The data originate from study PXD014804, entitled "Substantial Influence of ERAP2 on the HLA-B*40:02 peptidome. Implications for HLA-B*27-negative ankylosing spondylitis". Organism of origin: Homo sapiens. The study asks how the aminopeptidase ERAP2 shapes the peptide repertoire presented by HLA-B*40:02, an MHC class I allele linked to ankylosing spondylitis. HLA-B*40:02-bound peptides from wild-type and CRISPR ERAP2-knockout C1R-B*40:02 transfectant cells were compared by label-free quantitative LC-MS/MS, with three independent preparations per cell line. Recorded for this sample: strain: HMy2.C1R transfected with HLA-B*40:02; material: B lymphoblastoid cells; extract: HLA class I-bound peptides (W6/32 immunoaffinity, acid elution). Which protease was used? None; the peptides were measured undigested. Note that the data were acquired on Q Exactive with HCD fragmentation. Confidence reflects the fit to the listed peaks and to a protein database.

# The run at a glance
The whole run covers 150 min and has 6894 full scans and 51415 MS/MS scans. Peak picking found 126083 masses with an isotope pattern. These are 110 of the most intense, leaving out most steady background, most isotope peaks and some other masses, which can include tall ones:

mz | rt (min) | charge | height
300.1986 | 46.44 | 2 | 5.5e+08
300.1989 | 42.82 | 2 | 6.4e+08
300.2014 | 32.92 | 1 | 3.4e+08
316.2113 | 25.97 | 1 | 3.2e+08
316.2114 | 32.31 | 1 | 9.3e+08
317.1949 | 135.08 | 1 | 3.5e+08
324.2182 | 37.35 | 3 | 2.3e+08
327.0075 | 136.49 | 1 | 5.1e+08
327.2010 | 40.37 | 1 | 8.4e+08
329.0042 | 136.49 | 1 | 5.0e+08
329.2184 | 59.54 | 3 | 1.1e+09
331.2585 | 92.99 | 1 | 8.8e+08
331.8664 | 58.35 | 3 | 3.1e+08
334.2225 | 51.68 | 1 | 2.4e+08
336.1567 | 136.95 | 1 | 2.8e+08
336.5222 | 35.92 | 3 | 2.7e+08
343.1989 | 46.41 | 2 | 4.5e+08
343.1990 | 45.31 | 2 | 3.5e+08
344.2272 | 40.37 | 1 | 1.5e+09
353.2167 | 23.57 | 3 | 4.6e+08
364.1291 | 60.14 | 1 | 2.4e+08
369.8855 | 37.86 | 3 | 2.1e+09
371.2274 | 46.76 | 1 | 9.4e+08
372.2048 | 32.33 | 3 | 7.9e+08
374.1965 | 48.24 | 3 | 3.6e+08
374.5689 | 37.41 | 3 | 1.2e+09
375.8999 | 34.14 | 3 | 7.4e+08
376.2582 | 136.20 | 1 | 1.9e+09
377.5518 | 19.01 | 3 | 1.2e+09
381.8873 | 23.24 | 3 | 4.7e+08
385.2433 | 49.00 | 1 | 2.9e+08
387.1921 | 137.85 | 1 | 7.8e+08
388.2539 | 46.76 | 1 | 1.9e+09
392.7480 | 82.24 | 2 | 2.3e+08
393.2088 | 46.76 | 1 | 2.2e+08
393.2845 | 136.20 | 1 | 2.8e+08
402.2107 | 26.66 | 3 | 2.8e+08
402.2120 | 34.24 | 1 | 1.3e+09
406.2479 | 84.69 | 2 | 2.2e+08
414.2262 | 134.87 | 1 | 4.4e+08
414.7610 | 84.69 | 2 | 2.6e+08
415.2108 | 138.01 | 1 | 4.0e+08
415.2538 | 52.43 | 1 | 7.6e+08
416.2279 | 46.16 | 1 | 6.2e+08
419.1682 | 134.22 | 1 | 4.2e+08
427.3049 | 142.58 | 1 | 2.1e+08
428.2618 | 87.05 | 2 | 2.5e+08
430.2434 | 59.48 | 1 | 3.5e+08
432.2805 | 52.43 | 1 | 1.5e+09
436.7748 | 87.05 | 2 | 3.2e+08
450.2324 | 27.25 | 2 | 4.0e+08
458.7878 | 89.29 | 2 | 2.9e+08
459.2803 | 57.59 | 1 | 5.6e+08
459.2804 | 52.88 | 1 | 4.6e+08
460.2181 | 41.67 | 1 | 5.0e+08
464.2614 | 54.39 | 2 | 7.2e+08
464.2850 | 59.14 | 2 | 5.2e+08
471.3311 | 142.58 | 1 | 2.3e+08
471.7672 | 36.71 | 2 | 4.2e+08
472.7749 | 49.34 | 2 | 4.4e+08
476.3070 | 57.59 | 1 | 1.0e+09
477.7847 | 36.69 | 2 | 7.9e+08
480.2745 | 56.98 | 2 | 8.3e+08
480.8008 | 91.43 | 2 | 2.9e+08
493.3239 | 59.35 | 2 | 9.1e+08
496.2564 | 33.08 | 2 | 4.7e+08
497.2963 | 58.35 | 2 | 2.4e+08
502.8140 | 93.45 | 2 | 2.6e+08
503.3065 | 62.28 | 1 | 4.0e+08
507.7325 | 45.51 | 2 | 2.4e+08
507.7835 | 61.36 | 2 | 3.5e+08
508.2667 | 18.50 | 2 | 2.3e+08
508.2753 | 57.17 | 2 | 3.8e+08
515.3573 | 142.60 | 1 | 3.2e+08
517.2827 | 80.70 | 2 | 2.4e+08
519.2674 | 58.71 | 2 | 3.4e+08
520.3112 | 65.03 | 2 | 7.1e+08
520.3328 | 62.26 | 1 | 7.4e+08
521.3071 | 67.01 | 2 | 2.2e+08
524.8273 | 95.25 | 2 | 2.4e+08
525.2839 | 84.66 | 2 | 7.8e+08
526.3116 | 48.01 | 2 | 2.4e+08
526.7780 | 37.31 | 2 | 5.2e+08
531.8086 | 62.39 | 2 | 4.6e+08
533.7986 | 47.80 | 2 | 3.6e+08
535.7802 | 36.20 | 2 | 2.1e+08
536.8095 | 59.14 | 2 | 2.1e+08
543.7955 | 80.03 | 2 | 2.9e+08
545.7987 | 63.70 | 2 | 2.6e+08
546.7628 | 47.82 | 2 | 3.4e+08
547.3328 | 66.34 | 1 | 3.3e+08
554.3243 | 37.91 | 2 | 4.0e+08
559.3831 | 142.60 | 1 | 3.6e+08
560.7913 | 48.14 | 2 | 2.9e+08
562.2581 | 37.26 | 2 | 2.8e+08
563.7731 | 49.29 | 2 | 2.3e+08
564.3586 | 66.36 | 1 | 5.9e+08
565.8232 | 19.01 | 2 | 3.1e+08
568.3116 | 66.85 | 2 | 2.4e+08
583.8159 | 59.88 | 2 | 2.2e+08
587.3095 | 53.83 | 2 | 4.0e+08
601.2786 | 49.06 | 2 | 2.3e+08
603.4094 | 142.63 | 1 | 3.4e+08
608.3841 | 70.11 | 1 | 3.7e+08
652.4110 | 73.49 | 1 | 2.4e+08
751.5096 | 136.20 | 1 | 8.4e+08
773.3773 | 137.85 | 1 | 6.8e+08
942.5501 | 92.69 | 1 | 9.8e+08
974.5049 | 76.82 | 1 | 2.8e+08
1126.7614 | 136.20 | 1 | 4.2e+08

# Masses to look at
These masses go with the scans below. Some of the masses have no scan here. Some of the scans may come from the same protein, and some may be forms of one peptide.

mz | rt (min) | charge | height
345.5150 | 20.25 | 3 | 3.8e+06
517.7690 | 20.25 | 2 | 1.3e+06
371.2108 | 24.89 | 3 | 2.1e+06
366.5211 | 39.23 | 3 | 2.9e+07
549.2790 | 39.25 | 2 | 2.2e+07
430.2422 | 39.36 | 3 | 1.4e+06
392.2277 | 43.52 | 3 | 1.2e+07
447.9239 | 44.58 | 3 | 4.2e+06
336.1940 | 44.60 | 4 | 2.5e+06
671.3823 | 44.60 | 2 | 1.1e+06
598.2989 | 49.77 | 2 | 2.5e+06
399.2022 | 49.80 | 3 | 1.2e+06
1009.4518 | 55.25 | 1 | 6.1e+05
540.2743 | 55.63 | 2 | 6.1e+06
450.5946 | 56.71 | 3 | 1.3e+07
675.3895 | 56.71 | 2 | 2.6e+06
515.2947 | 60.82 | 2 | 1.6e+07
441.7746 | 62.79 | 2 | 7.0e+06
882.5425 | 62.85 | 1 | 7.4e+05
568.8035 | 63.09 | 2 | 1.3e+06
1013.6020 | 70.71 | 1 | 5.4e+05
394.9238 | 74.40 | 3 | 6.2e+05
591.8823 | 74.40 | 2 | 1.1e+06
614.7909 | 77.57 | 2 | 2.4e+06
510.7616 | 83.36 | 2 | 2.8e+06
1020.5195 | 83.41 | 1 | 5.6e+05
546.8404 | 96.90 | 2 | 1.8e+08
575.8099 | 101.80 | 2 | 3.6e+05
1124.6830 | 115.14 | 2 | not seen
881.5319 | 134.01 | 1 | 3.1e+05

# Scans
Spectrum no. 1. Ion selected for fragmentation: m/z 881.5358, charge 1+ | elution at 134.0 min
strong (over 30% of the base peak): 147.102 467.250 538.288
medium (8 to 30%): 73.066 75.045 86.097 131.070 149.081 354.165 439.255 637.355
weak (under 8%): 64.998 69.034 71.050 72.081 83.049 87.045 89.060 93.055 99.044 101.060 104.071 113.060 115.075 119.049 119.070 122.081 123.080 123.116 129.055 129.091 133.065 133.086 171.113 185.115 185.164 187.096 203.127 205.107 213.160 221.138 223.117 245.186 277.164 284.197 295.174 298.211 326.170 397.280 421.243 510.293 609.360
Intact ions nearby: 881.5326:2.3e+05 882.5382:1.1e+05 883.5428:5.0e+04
Suggested sequence: [Gln->pyro-Glu]-QELLAVLL
Match confidence: 0.98
Not ruled out: none
Annotated peaks:
72.081 → immonium V
86.097 → immonium L/I
171.113 → internal AV
185.164 → internal VL-CO
213.160 → internal VL
245.186 → y2
284.197 → internal LAV
298.211 → internal LLA
326.170 → a3
354.165 → b3
397.280 → y4-H2O
439.255 → a4
467.250 → b4
510.293 → a5
538.288 → b5
609.360 → a6
637.355 → b6

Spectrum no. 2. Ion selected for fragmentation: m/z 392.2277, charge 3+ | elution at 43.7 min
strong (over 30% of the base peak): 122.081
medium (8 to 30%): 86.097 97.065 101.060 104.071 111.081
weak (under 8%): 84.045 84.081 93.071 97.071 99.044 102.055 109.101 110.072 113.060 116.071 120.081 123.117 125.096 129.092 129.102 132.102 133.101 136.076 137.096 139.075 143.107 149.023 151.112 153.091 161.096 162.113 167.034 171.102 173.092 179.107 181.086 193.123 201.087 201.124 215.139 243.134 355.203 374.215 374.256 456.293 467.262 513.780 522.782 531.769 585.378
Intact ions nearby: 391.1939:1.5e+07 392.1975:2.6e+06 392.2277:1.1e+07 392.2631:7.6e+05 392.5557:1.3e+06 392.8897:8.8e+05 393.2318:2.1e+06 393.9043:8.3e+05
Suggested sequence: unidentified

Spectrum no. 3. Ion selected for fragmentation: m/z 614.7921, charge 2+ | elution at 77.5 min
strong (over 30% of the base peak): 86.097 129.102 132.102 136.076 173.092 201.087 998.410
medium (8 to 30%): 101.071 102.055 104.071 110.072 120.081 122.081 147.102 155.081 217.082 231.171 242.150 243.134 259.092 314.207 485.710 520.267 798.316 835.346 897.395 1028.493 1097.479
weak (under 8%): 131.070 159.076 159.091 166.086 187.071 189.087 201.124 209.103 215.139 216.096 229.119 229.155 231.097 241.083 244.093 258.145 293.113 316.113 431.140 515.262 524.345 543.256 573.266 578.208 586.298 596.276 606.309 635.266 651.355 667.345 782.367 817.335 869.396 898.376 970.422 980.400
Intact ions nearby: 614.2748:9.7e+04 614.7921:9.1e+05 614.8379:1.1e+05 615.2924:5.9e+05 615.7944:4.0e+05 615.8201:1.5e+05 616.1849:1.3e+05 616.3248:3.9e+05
Suggested sequence: AEDDFKEYVL
Match confidence: 0.99
Not ruled out: none
Annotated peaks:
86.097 → immonium L/I
102.055 → immonium E
120.081 → immonium F
132.102 → y1
136.076 → immonium Y
173.092 → a2
201.087 → b2
231.171 → y2
258.145 → internal KE
293.113 → internal EY
316.113 → b3
431.140 → b4
578.208 → b5
817.335 → b7-H2O
835.346 → b7
980.400 → b8-H2O
998.410 → b8
1028.493 → y8
1097.479 → b9

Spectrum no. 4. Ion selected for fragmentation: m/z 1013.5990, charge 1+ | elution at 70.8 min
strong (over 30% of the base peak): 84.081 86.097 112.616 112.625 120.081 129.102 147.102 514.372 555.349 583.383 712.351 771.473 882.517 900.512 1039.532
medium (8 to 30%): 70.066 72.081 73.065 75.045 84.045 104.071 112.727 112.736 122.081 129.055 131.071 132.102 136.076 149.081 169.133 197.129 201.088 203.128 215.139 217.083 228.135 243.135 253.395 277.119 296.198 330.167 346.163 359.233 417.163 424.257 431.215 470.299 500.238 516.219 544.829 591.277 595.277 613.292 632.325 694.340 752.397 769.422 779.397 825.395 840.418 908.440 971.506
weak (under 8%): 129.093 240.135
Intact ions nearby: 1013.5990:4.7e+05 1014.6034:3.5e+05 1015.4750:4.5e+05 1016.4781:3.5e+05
Suggested sequence: IEQEIRIL
Match confidence: 0.95
Not ruled out: none
Annotated peaks:
84.045 → immonium E-H2O
86.097 → immonium L/I
132.102 → y1
215.139 → a2
243.135 → b2
500.238 → b4
514.372 → y4
752.397 → b6-NH3
769.422 → b6
771.473 → y6
882.517 → b7
900.512 → y7

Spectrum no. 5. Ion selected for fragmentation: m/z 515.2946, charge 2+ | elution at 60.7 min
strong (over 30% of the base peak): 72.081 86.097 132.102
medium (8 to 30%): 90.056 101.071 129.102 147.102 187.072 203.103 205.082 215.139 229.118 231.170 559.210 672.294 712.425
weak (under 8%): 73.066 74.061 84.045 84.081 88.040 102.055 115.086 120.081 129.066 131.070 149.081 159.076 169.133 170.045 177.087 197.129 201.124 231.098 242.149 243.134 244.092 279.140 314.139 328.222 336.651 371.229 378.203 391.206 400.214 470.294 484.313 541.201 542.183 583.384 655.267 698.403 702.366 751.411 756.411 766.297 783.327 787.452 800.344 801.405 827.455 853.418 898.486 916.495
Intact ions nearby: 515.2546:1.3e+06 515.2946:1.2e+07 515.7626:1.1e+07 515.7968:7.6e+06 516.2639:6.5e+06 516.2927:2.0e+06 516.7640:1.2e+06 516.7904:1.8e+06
Suggested sequence: IEKIVEIDA
Match confidence: 0.99
Not ruled out: none
Annotated peaks:
72.081 → immonium V
84.045 → immonium E-H2O
84.081 → immonium K-NH3
86.097 → immonium L/I
88.040 → immonium D
90.056 → y1
102.055 → immonium E
187.072 → y2-H2O
201.124 → internal VE-CO
205.082 → y2
215.139 → a2
229.118 → internal VE
243.134 → b2
371.229 → b3
470.294 → internal EKIV
484.313 → b4
583.384 → b5
712.425 → b6
787.452 → y7
898.486 → y8-H2O
916.495 → y8

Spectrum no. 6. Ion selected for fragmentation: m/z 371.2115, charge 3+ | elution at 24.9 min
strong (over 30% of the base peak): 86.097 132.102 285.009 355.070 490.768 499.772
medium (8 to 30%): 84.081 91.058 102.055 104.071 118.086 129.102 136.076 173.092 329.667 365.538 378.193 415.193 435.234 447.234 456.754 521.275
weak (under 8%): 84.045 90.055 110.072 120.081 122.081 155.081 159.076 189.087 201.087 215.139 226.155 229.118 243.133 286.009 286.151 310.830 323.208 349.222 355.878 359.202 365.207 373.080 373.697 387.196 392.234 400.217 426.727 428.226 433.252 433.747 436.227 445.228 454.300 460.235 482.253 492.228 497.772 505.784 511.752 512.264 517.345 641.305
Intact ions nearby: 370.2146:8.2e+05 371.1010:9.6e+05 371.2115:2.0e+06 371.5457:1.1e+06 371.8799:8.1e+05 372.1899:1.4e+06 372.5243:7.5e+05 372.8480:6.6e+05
Suggested sequence: REESRPPKL
Match confidence: 0.99
Not ruled out: none
Annotated peaks:
84.045 → immonium E-H2O
84.081 → immonium K-NH3
86.097 → immonium L/I
102.055 → immonium E
132.102 → y1
286.151 → b2
323.208 → internal PPK
329.667 → b5(2+)
349.222 → y6(2+)
365.207 → parent-H2O(3+)
365.538 → parent-NH3(3+)
378.193 → b6(2+)
387.196 → a3
415.193 → b3
454.300 → y4
482.253 → b8-NH3(2+)
490.768 → b8(2+)
641.305 → b5-NH3

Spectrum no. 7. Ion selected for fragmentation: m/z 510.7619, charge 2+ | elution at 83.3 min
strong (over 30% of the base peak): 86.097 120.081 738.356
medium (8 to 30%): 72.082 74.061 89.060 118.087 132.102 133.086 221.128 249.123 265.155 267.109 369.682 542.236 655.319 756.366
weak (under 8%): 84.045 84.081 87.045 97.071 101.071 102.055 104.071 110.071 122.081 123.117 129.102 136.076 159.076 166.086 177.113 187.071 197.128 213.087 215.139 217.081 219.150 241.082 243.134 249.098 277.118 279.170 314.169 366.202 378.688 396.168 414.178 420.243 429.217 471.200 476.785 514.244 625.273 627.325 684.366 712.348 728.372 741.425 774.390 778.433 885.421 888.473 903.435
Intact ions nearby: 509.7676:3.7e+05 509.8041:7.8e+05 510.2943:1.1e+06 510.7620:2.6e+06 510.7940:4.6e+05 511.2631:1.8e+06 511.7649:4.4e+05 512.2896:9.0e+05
Suggested sequence: HEFGAITFV
Match confidence: 0.99
Not ruled out: none
Annotated peaks:
72.082 → immonium V
74.061 → immonium T
84.045 → immonium E-H2O
86.097 → immonium L/I
102.055 → immonium E
110.071 → immonium H
118.087 → y1
120.081 → immonium F
197.128 → internal IT-H2O
215.139 → internal IT
221.128 → internal TF-CO
249.098 → b2-H2O
249.123 → internal TF
265.155 → y2
267.109 → b2
277.118 → internal EF
366.202 → y3
369.682 → b7-H2O(2+)
378.688 → b7(2+)
396.168 → b3-H2O
414.178 → b3
471.200 → b4
514.244 → a5
542.236 → b5
627.325 → a6
655.319 → b6
728.372 → a7
738.356 → b7-H2O
756.366 → b7
885.421 → b8-H2O
903.435 → b8

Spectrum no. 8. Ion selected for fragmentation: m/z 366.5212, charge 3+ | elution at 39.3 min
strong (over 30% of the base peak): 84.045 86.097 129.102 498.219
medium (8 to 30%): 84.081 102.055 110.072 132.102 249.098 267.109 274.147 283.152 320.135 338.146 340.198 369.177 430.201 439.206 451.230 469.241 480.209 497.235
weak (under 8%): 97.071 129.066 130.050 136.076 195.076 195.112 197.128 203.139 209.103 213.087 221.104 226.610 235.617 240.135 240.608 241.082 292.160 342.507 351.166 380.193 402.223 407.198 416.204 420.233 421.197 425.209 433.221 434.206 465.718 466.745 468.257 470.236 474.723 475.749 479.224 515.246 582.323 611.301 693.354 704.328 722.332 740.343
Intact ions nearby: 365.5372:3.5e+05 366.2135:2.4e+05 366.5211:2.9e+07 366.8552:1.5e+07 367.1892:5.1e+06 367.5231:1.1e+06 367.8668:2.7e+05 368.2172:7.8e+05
Suggested sequence: EEKEIEHAL
Match confidence: 0.99
Not ruled out: none
Annotated peaks:
84.045 → immonium E-H2O
84.081 → immonium K-NH3
86.097 → immonium L/I
102.055 → a1
110.072 → immonium H
132.102 → y1
203.139 → y2
209.103 → internal HA
241.082 → b2-H2O
249.098 → internal EH-H2O
267.109 → internal EH
320.135 → internal EHA-H2O
338.146 → internal EHA
340.198 → y3
369.177 → b3-H2O
380.193 → internal IEH
420.233 → y7(2+)
439.206 → b7-H2O(2+)
451.230 → y4-H2O
469.241 → y4
474.723 → b8-H2O(2+)
475.749 → y8-H2O(2+)
498.219 → b4-H2O
582.323 → y5
611.301 → b5-H2O
693.354 → y6-H2O
740.343 → b6-H2O

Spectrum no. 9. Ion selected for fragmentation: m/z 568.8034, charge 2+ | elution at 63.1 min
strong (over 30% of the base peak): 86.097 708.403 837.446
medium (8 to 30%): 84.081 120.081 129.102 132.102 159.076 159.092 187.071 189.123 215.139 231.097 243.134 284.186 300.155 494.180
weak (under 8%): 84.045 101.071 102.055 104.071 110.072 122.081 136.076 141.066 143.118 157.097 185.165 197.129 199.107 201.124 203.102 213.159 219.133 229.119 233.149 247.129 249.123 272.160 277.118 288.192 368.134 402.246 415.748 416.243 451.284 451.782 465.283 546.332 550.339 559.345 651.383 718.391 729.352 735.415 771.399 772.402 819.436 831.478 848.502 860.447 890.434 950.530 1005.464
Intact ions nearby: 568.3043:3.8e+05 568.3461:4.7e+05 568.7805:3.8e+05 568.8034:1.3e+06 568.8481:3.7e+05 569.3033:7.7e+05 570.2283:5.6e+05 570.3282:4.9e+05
Suggested sequence: GEIEGTYRVL
Match confidence: 0.99
Not ruled out: none
Annotated peaks:
84.045 → immonium E-H2O
86.097 → immonium L/I
102.055 → immonium E
132.102 → y1
136.076 → immonium Y
159.076 → a2
187.071 → b2
213.159 → y2-H2O
215.139 → internal EI-CO
243.134 → internal EI
272.160 → a3
300.155 → b3
550.339 → y4
651.383 → y5
708.403 → y6
819.436 → y7-H2O
837.446 → y7
950.530 → y8

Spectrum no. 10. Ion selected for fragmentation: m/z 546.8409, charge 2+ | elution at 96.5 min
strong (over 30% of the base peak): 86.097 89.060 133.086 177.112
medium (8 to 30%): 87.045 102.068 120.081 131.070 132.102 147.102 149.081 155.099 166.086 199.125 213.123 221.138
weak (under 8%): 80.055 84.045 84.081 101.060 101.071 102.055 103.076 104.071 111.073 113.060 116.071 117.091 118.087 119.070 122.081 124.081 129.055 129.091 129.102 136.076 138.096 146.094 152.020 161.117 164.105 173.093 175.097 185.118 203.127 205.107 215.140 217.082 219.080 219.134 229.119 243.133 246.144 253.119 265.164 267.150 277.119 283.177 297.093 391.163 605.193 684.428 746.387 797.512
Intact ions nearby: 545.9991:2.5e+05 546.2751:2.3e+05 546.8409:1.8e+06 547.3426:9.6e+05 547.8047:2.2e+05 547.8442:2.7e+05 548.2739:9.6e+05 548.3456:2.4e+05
Suggested sequence: not identified

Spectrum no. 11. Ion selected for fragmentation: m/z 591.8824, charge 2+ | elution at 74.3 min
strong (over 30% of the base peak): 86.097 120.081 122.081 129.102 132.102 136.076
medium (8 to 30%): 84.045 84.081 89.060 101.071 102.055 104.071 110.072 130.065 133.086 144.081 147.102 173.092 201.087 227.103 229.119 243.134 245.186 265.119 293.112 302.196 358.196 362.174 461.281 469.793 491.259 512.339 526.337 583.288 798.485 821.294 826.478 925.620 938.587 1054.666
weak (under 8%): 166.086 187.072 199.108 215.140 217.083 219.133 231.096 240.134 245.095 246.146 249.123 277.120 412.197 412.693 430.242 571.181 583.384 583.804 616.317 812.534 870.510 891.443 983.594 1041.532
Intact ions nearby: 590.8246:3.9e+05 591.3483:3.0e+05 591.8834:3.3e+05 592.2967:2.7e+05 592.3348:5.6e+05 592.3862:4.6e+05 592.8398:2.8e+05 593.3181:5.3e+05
Suggested sequence: KELLRVAQIL
Match confidence: 0.98
Not ruled out: none
Annotated peaks:
84.045 → immonium E-H2O
84.081 → immonium K-NH3
86.097 → immonium L/I
101.071 → immonium Q
102.055 → immonium E
132.102 → y1
240.134 → b2-H2O
245.186 → y2
461.281 → b8-NH3(2+)
469.793 → b8(2+)
526.337 → b9(2+)
812.534 → y7
925.620 → y8
938.587 → b8
1054.666 → y9

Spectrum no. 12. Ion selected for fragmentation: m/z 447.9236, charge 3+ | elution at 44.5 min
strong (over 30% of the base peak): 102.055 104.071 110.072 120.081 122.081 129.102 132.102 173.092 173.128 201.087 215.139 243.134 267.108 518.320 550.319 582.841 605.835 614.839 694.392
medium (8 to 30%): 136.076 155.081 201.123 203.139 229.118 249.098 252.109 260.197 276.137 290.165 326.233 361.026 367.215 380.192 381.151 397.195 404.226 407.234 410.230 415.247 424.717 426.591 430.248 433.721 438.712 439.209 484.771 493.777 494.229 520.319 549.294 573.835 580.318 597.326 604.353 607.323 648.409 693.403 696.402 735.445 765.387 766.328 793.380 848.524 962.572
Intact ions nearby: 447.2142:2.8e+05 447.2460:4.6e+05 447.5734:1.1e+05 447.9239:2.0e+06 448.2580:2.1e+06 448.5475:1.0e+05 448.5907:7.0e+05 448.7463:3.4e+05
Suggested sequence: IEHNLSKIM[Oxidation]KL
Match confidence: 0.99
Not ruled out: none
Annotated peaks:
102.055 → immonium E
110.072 → immonium H
132.102 → y1
215.139 → a2
243.134 → b2
260.197 → y2
367.215 → y9(3+)
380.192 → b3
381.151 → internal EHN
407.234 → y3
410.230 → y10(3+)
426.591 → parent-CH4SO(3+)
494.229 → b4
518.320 → y9-CH4SO(2+)
520.319 → y4
550.319 → y9(2+)
582.841 → y10-CH4SO(2+)
597.326 → b10-NH3(2+)
605.835 → b10(2+)
607.323 → b5
614.839 → y10(2+)
648.409 → y5
735.445 → y6
848.524 → y7
962.572 → y8

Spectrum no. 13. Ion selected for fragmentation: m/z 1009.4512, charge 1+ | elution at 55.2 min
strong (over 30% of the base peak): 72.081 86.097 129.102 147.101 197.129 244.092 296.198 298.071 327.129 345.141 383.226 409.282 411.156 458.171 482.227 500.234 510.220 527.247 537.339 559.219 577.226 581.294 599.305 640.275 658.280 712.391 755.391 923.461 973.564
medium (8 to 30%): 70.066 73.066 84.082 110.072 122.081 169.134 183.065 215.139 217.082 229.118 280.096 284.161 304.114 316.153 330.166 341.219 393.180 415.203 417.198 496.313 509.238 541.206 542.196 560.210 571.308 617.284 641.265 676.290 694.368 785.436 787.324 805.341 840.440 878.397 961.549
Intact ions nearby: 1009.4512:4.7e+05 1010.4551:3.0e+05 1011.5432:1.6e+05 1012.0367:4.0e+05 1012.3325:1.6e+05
Suggested sequence: NETMTVESV
Match confidence: 0.98
Not ruled out: none
Annotated peaks:
72.081 → immonium V
244.092 → b2
330.166 → internal TVE
345.141 → b3
417.198 → internal TVES
458.171 → b4-H2O
559.219 → b5-H2O
560.210 → b5-NH3
577.226 → b5
658.280 → b6-H2O
676.290 → b6
787.324 → b7-H2O
805.341 → b7

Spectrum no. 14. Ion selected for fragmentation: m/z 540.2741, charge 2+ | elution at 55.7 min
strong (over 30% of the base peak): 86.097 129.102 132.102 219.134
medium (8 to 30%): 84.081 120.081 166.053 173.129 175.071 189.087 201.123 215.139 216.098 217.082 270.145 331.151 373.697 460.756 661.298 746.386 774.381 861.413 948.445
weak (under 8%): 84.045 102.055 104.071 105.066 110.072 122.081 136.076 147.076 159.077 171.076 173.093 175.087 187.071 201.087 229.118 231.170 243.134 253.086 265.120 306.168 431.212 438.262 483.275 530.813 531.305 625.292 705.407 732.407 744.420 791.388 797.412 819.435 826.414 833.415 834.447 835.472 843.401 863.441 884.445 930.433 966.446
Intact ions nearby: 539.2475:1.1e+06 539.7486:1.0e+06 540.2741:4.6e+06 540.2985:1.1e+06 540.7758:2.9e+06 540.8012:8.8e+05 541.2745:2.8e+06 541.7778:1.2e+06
Suggested sequence: IDREM[Oxidation]ISSL
Match confidence: 0.99
Not ruled out: none
Annotated peaks:
84.045 → immonium E-H2O
86.097 → immonium L/I
102.055 → immonium E
132.102 → y1
147.076 → internal SS-CO
175.071 → internal SS
201.123 → a2
219.134 → y2
229.118 → b2
306.168 → y3
331.151 → b5(2+)
431.212 → b7(2+)
661.298 → b5
746.386 → a6
774.381 → b6
797.412 → b7-CH4SO
833.415 → y7-H2O
843.401 → b7-H2O
861.413 → b7
884.445 → b8-CH4SO
930.433 → b8-H2O
948.445 → b8

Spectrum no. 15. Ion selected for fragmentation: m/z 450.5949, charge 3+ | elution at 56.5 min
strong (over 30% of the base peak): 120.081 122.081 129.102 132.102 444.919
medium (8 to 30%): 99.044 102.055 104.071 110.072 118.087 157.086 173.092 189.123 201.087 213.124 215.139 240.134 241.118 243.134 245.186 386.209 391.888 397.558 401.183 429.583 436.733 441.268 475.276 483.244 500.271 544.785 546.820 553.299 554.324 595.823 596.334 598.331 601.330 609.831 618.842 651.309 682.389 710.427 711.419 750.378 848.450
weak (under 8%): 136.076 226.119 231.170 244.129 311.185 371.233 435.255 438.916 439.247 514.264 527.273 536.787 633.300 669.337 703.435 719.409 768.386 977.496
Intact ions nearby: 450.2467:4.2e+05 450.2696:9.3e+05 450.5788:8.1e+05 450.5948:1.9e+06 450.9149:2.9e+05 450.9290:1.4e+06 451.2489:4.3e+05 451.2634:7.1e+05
Suggested sequence: KELEFSKDKIL
Match confidence: 0.99
Not ruled out: none
Annotated peaks:
102.055 → immonium E
120.081 → immonium F
132.102 → y1
240.134 → b2-H2O
241.118 → b2-NH3
245.186 → y2
371.233 → b3
444.919 → parent-NH3(3+)
483.244 → b4-NH3
500.271 → b4
544.785 → b9-NH3(2+)
546.820 → y9(2+)
553.299 → b9(2+)
601.330 → b10-NH3(2+)
703.435 → y6
977.496 → b8

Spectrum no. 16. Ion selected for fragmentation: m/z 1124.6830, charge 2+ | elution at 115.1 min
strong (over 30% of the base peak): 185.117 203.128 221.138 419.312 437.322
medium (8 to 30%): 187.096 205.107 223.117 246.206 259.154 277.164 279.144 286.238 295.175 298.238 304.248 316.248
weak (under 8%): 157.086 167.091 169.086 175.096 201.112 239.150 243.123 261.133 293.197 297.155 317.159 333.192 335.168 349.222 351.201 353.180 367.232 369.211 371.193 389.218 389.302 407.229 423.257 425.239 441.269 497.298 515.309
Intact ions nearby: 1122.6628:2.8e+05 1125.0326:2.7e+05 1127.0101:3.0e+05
Suggested sequence: unassigned

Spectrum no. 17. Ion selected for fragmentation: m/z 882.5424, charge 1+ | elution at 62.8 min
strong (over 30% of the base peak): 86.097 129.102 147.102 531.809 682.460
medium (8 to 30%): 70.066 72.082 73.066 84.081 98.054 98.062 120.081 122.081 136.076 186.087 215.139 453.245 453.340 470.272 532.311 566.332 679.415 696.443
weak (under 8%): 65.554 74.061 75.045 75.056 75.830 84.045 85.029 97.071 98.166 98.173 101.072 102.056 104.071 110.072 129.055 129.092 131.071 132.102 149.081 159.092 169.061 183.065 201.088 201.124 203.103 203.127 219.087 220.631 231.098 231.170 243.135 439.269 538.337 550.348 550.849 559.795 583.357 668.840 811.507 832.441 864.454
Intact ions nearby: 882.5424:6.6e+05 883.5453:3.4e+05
Suggested sequence: AEIRIIPA
Match confidence: 0.98
Not ruled out: none
Annotated peaks:
70.066 → immonium P
84.045 → immonium E-H2O
86.097 → immonium L/I
102.056 → immonium E
201.088 → b2
453.245 → b4-NH3
470.272 → b4
566.332 → b5-NH3
583.357 → b5
679.415 → b6-NH3
682.460 → y6
696.443 → b6
811.507 → y7

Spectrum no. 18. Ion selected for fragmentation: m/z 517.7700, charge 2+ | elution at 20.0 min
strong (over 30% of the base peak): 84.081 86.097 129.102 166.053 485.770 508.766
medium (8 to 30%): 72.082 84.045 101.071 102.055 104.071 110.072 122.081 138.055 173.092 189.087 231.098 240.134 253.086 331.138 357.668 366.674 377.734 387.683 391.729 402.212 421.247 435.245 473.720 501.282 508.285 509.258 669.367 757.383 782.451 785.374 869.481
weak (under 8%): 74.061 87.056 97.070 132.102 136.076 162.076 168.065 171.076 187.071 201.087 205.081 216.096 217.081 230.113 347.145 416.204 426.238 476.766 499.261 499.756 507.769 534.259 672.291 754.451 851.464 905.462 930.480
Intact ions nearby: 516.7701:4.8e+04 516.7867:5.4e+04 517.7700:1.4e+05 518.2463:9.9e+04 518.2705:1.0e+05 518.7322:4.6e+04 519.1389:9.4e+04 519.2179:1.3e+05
Suggested sequence: SERKPALSM[Oxidation]
Match confidence: 0.99
Not ruled out: none
Annotated peaks:
84.045 → immonium E-H2O
84.081 → immonium K-NH3
86.097 → immonium L/I
102.055 → immonium E
166.053 → y1
189.087 → a2
217.081 → b2
253.086 → y2
391.729 → b7(2+)
426.238 → b8-H2O(2+)
435.245 → b8(2+)
485.770 → parent-CH4SO(2+)
501.282 → b4
508.766 → parent-H2O(2+)
509.258 → parent-NH3(2+)
534.259 → y5
669.367 → b6
754.451 → a7
782.451 → b7
869.481 → b8

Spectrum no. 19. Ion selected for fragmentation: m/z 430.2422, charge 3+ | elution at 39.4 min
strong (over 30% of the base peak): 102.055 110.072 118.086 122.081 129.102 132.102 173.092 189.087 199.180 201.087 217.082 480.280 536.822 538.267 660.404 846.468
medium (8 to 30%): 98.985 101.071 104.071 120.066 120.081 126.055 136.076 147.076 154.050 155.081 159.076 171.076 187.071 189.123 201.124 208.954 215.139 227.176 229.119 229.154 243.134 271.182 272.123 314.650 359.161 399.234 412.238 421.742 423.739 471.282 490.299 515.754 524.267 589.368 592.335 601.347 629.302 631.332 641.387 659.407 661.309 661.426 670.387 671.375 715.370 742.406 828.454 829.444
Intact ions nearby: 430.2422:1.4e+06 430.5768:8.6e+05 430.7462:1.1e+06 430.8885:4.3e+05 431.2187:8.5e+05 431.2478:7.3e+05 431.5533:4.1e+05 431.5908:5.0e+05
Suggested sequence: SEILSKKQNEL
Match confidence: 0.99
Not ruled out: none
Annotated peaks:
101.071 → immonium Q
102.055 → immonium E
132.102 → y1
189.087 → a2
217.082 → b2
243.134 → y2-H2O
423.739 → y7(2+)
480.280 → y8(2+)
536.822 → y9(2+)
592.335 → y10-H2O(2+)
601.347 → y10(2+)
742.406 → y6-NH3
828.454 → y7-H2O
829.444 → y7-NH3
846.468 → y7
Likely also present: AEAVRTTL [z=2] - b2 201.087, b3 272.123, y4 490.299, y5 589.368, y6 660.404

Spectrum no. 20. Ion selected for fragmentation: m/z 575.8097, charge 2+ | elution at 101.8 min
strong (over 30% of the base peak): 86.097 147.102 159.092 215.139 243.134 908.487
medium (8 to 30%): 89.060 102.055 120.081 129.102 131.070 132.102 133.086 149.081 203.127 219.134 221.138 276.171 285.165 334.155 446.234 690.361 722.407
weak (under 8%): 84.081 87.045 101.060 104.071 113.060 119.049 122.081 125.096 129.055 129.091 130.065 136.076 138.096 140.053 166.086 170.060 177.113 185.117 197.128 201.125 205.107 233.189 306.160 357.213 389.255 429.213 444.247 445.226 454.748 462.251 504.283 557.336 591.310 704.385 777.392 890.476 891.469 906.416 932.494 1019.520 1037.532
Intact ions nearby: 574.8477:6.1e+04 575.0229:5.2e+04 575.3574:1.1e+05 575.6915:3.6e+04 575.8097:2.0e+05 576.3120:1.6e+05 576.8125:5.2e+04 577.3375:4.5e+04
Suggested sequence: LEWFKIDSL
Match confidence: 0.95
Not ruled out: none
Annotated peaks:
84.081 → immonium K-NH3
86.097 → immonium L/I
102.055 → immonium E
120.081 → immonium F
132.102 → y1
159.092 → immonium W
201.125 → y2-H2O
215.139 → a2
219.134 → y2
243.134 → b2
276.171 → internal FK
306.160 → internal WF-CO
334.155 → internal WF
357.213 → internal KID
389.255 → internal FKI
429.213 → b3
444.247 → internal KIDS
446.234 → y7-NH3(2+)
454.748 → y7(2+)
462.251 → internal WFK
504.283 → internal FKID
557.336 → y5-H2O
722.407 → y6
890.476 → y7-H2O
891.469 → y7-NH3
908.487 → y7
932.494 → b7
1019.520 → b8
1037.532 → y8

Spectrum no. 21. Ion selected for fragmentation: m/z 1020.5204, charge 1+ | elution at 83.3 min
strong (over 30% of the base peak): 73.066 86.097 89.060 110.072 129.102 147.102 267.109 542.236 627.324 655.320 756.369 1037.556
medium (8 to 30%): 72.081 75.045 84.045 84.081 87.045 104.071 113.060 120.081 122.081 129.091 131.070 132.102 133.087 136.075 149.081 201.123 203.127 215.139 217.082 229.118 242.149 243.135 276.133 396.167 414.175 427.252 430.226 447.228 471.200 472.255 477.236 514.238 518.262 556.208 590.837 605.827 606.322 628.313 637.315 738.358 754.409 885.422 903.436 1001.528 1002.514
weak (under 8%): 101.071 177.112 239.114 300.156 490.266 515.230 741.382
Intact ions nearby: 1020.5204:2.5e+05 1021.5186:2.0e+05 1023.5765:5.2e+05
The same neutral mass as scan 7, at another charge and at about the same time. Recurring here: scan 7's b2, b3, b4, b5, b6, b7 and b8.
Suggested sequence: HEFGAITFV
Match confidence: 0.99
Not ruled out: none
Annotated peaks:
72.081 → immonium V
84.045 → immonium E-H2O
86.097 → immonium L/I
110.072 → immonium H
120.081 → immonium F
215.139 → internal IT
239.114 → a2
242.149 → internal GAI
267.109 → b2
276.133 → internal FGA
414.175 → b3
471.200 → b4
514.238 → a5
542.236 → b5
627.324 → a6
637.315 → b6-H2O
655.320 → b6
738.358 → b7-H2O
754.409 → y7
756.369 → b7
885.422 → b8-H2O
903.436 → b8
1002.514 → parent-H2O

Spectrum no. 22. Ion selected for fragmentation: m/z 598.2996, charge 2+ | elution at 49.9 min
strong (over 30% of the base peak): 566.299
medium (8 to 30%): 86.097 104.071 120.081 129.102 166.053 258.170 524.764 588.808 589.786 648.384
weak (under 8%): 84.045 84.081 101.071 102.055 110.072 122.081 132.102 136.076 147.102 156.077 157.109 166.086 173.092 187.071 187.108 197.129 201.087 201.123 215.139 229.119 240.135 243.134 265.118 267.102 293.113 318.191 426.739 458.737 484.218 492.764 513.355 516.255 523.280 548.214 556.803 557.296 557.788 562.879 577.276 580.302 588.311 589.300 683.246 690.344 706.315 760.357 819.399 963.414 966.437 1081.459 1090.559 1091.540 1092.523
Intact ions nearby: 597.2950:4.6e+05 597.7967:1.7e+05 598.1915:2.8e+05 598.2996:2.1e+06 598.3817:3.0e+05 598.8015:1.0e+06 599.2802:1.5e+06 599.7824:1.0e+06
Suggested sequence: REM[Oxidation]DVIRNF
Match confidence: 0.95
Not ruled out: none
Annotated peaks:
84.045 → immonium E-H2O
86.097 → immonium L/I
102.055 → immonium E
120.081 → immonium F
166.086 → y1
458.737 → b7(2+)
484.218 → b4-CH4SO
548.214 → b4
566.299 → parent-CH4SO(2+)
589.300 → parent-H2O(2+)
589.786 → parent-NH3(2+)
648.384 → y5
760.357 → b6
Likely also present: REYQELM[Oxidation]NV [z=2] - b4 577.276, b5 706.315, b6 819.399, b7 966.437

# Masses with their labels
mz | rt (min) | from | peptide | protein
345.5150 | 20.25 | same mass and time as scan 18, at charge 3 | SERKPALSM[Oxidation] | CDT1
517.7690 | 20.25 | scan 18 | SERKPALSM[Oxidation] | CDT1
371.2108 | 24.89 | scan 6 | REESRPPKL | KMT2C
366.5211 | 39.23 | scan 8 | EEKEIEHAL | CDC6
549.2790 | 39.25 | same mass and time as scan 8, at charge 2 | EEKEIEHAL | CDC6
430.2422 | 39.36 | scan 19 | SEILSKKQNEL | RAD50
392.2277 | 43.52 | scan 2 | no label | -
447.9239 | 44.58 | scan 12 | IEHNLSKIM[Oxidation]KL | RAD50
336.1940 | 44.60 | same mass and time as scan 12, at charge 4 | IEHNLSKIM[Oxidation]KL | RAD50
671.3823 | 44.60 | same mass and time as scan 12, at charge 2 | IEHNLSKIM[Oxidation]KL | RAD50
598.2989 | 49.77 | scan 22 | REM[Oxidation]DVIRNF | CDC6
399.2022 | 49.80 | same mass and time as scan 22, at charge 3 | REM[Oxidation]DVIRNF | CDC6
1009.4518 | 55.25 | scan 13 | NETMTVESV | PSMA5
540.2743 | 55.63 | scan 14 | IDREM[Oxidation]ISSL | RAD50
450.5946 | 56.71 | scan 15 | KELEFSKDKIL | YME1L1
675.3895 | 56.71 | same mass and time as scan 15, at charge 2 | KELEFSKDKIL | YME1L1
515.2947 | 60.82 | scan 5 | IEKIVEIDA | PSMA5
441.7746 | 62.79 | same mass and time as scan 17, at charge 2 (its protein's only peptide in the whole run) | AEIRIIPA | DHCR24 (rests on one peptide)
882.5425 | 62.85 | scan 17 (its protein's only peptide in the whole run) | AEIRIIPA | DHCR24 (rests on one peptide)
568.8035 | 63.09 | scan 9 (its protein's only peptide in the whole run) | GEIEGTYRVL | FARP2 (rests on one peptide)
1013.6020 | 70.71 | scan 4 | IEQEIRIL | YME1L1
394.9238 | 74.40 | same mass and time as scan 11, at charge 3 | KELLRVAQIL | ATP5PO
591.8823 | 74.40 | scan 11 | KELLRVAQIL | ATP5PO
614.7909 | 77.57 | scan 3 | AEDDFKEYVL | TOPORS
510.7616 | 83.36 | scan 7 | HEFGAITFV | ALAS1
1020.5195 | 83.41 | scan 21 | HEFGAITFV | ALAS1
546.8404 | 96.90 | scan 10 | likely a PEG-type polymer or detergent, one of a series 44.026 Da apart in neutral mass | -
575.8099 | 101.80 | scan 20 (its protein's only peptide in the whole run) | LEWFKIDSL | RAPGEF6 (rests on one peptide)
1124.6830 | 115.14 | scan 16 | no label | -
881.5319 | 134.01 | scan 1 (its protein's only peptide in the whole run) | [Gln->pyro-Glu]-QELLAVLL | BRF2 (rests on one peptide)

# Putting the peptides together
- Scans 4 and 15: 2 peptides of ATP-dependent zinc metalloprotease YME1L1 (YME1L1, Q96TA2). These scans cover residues 568-578 and 717-724 of its 773 residues.
- Scans 5 and 13: 2 peptides of Proteasome subunit alpha type-5 (PSMA5, P28066). These scans cover residues 64-72 and 104-112 of its 241 residues.
- Scans 8 and 22: 2 peptides of Cell division control protein 6 homolog (CDC6, Q99741). These scans cover residues 177-185 and 537-545 of its 560 residues.
- Scans 12, 14 and 19: 3 peptides of DNA repair protein RAD50 (RAD50, Q92878). These scans cover residues 136-144, 258-268 and 447-457 of its 1312 residues.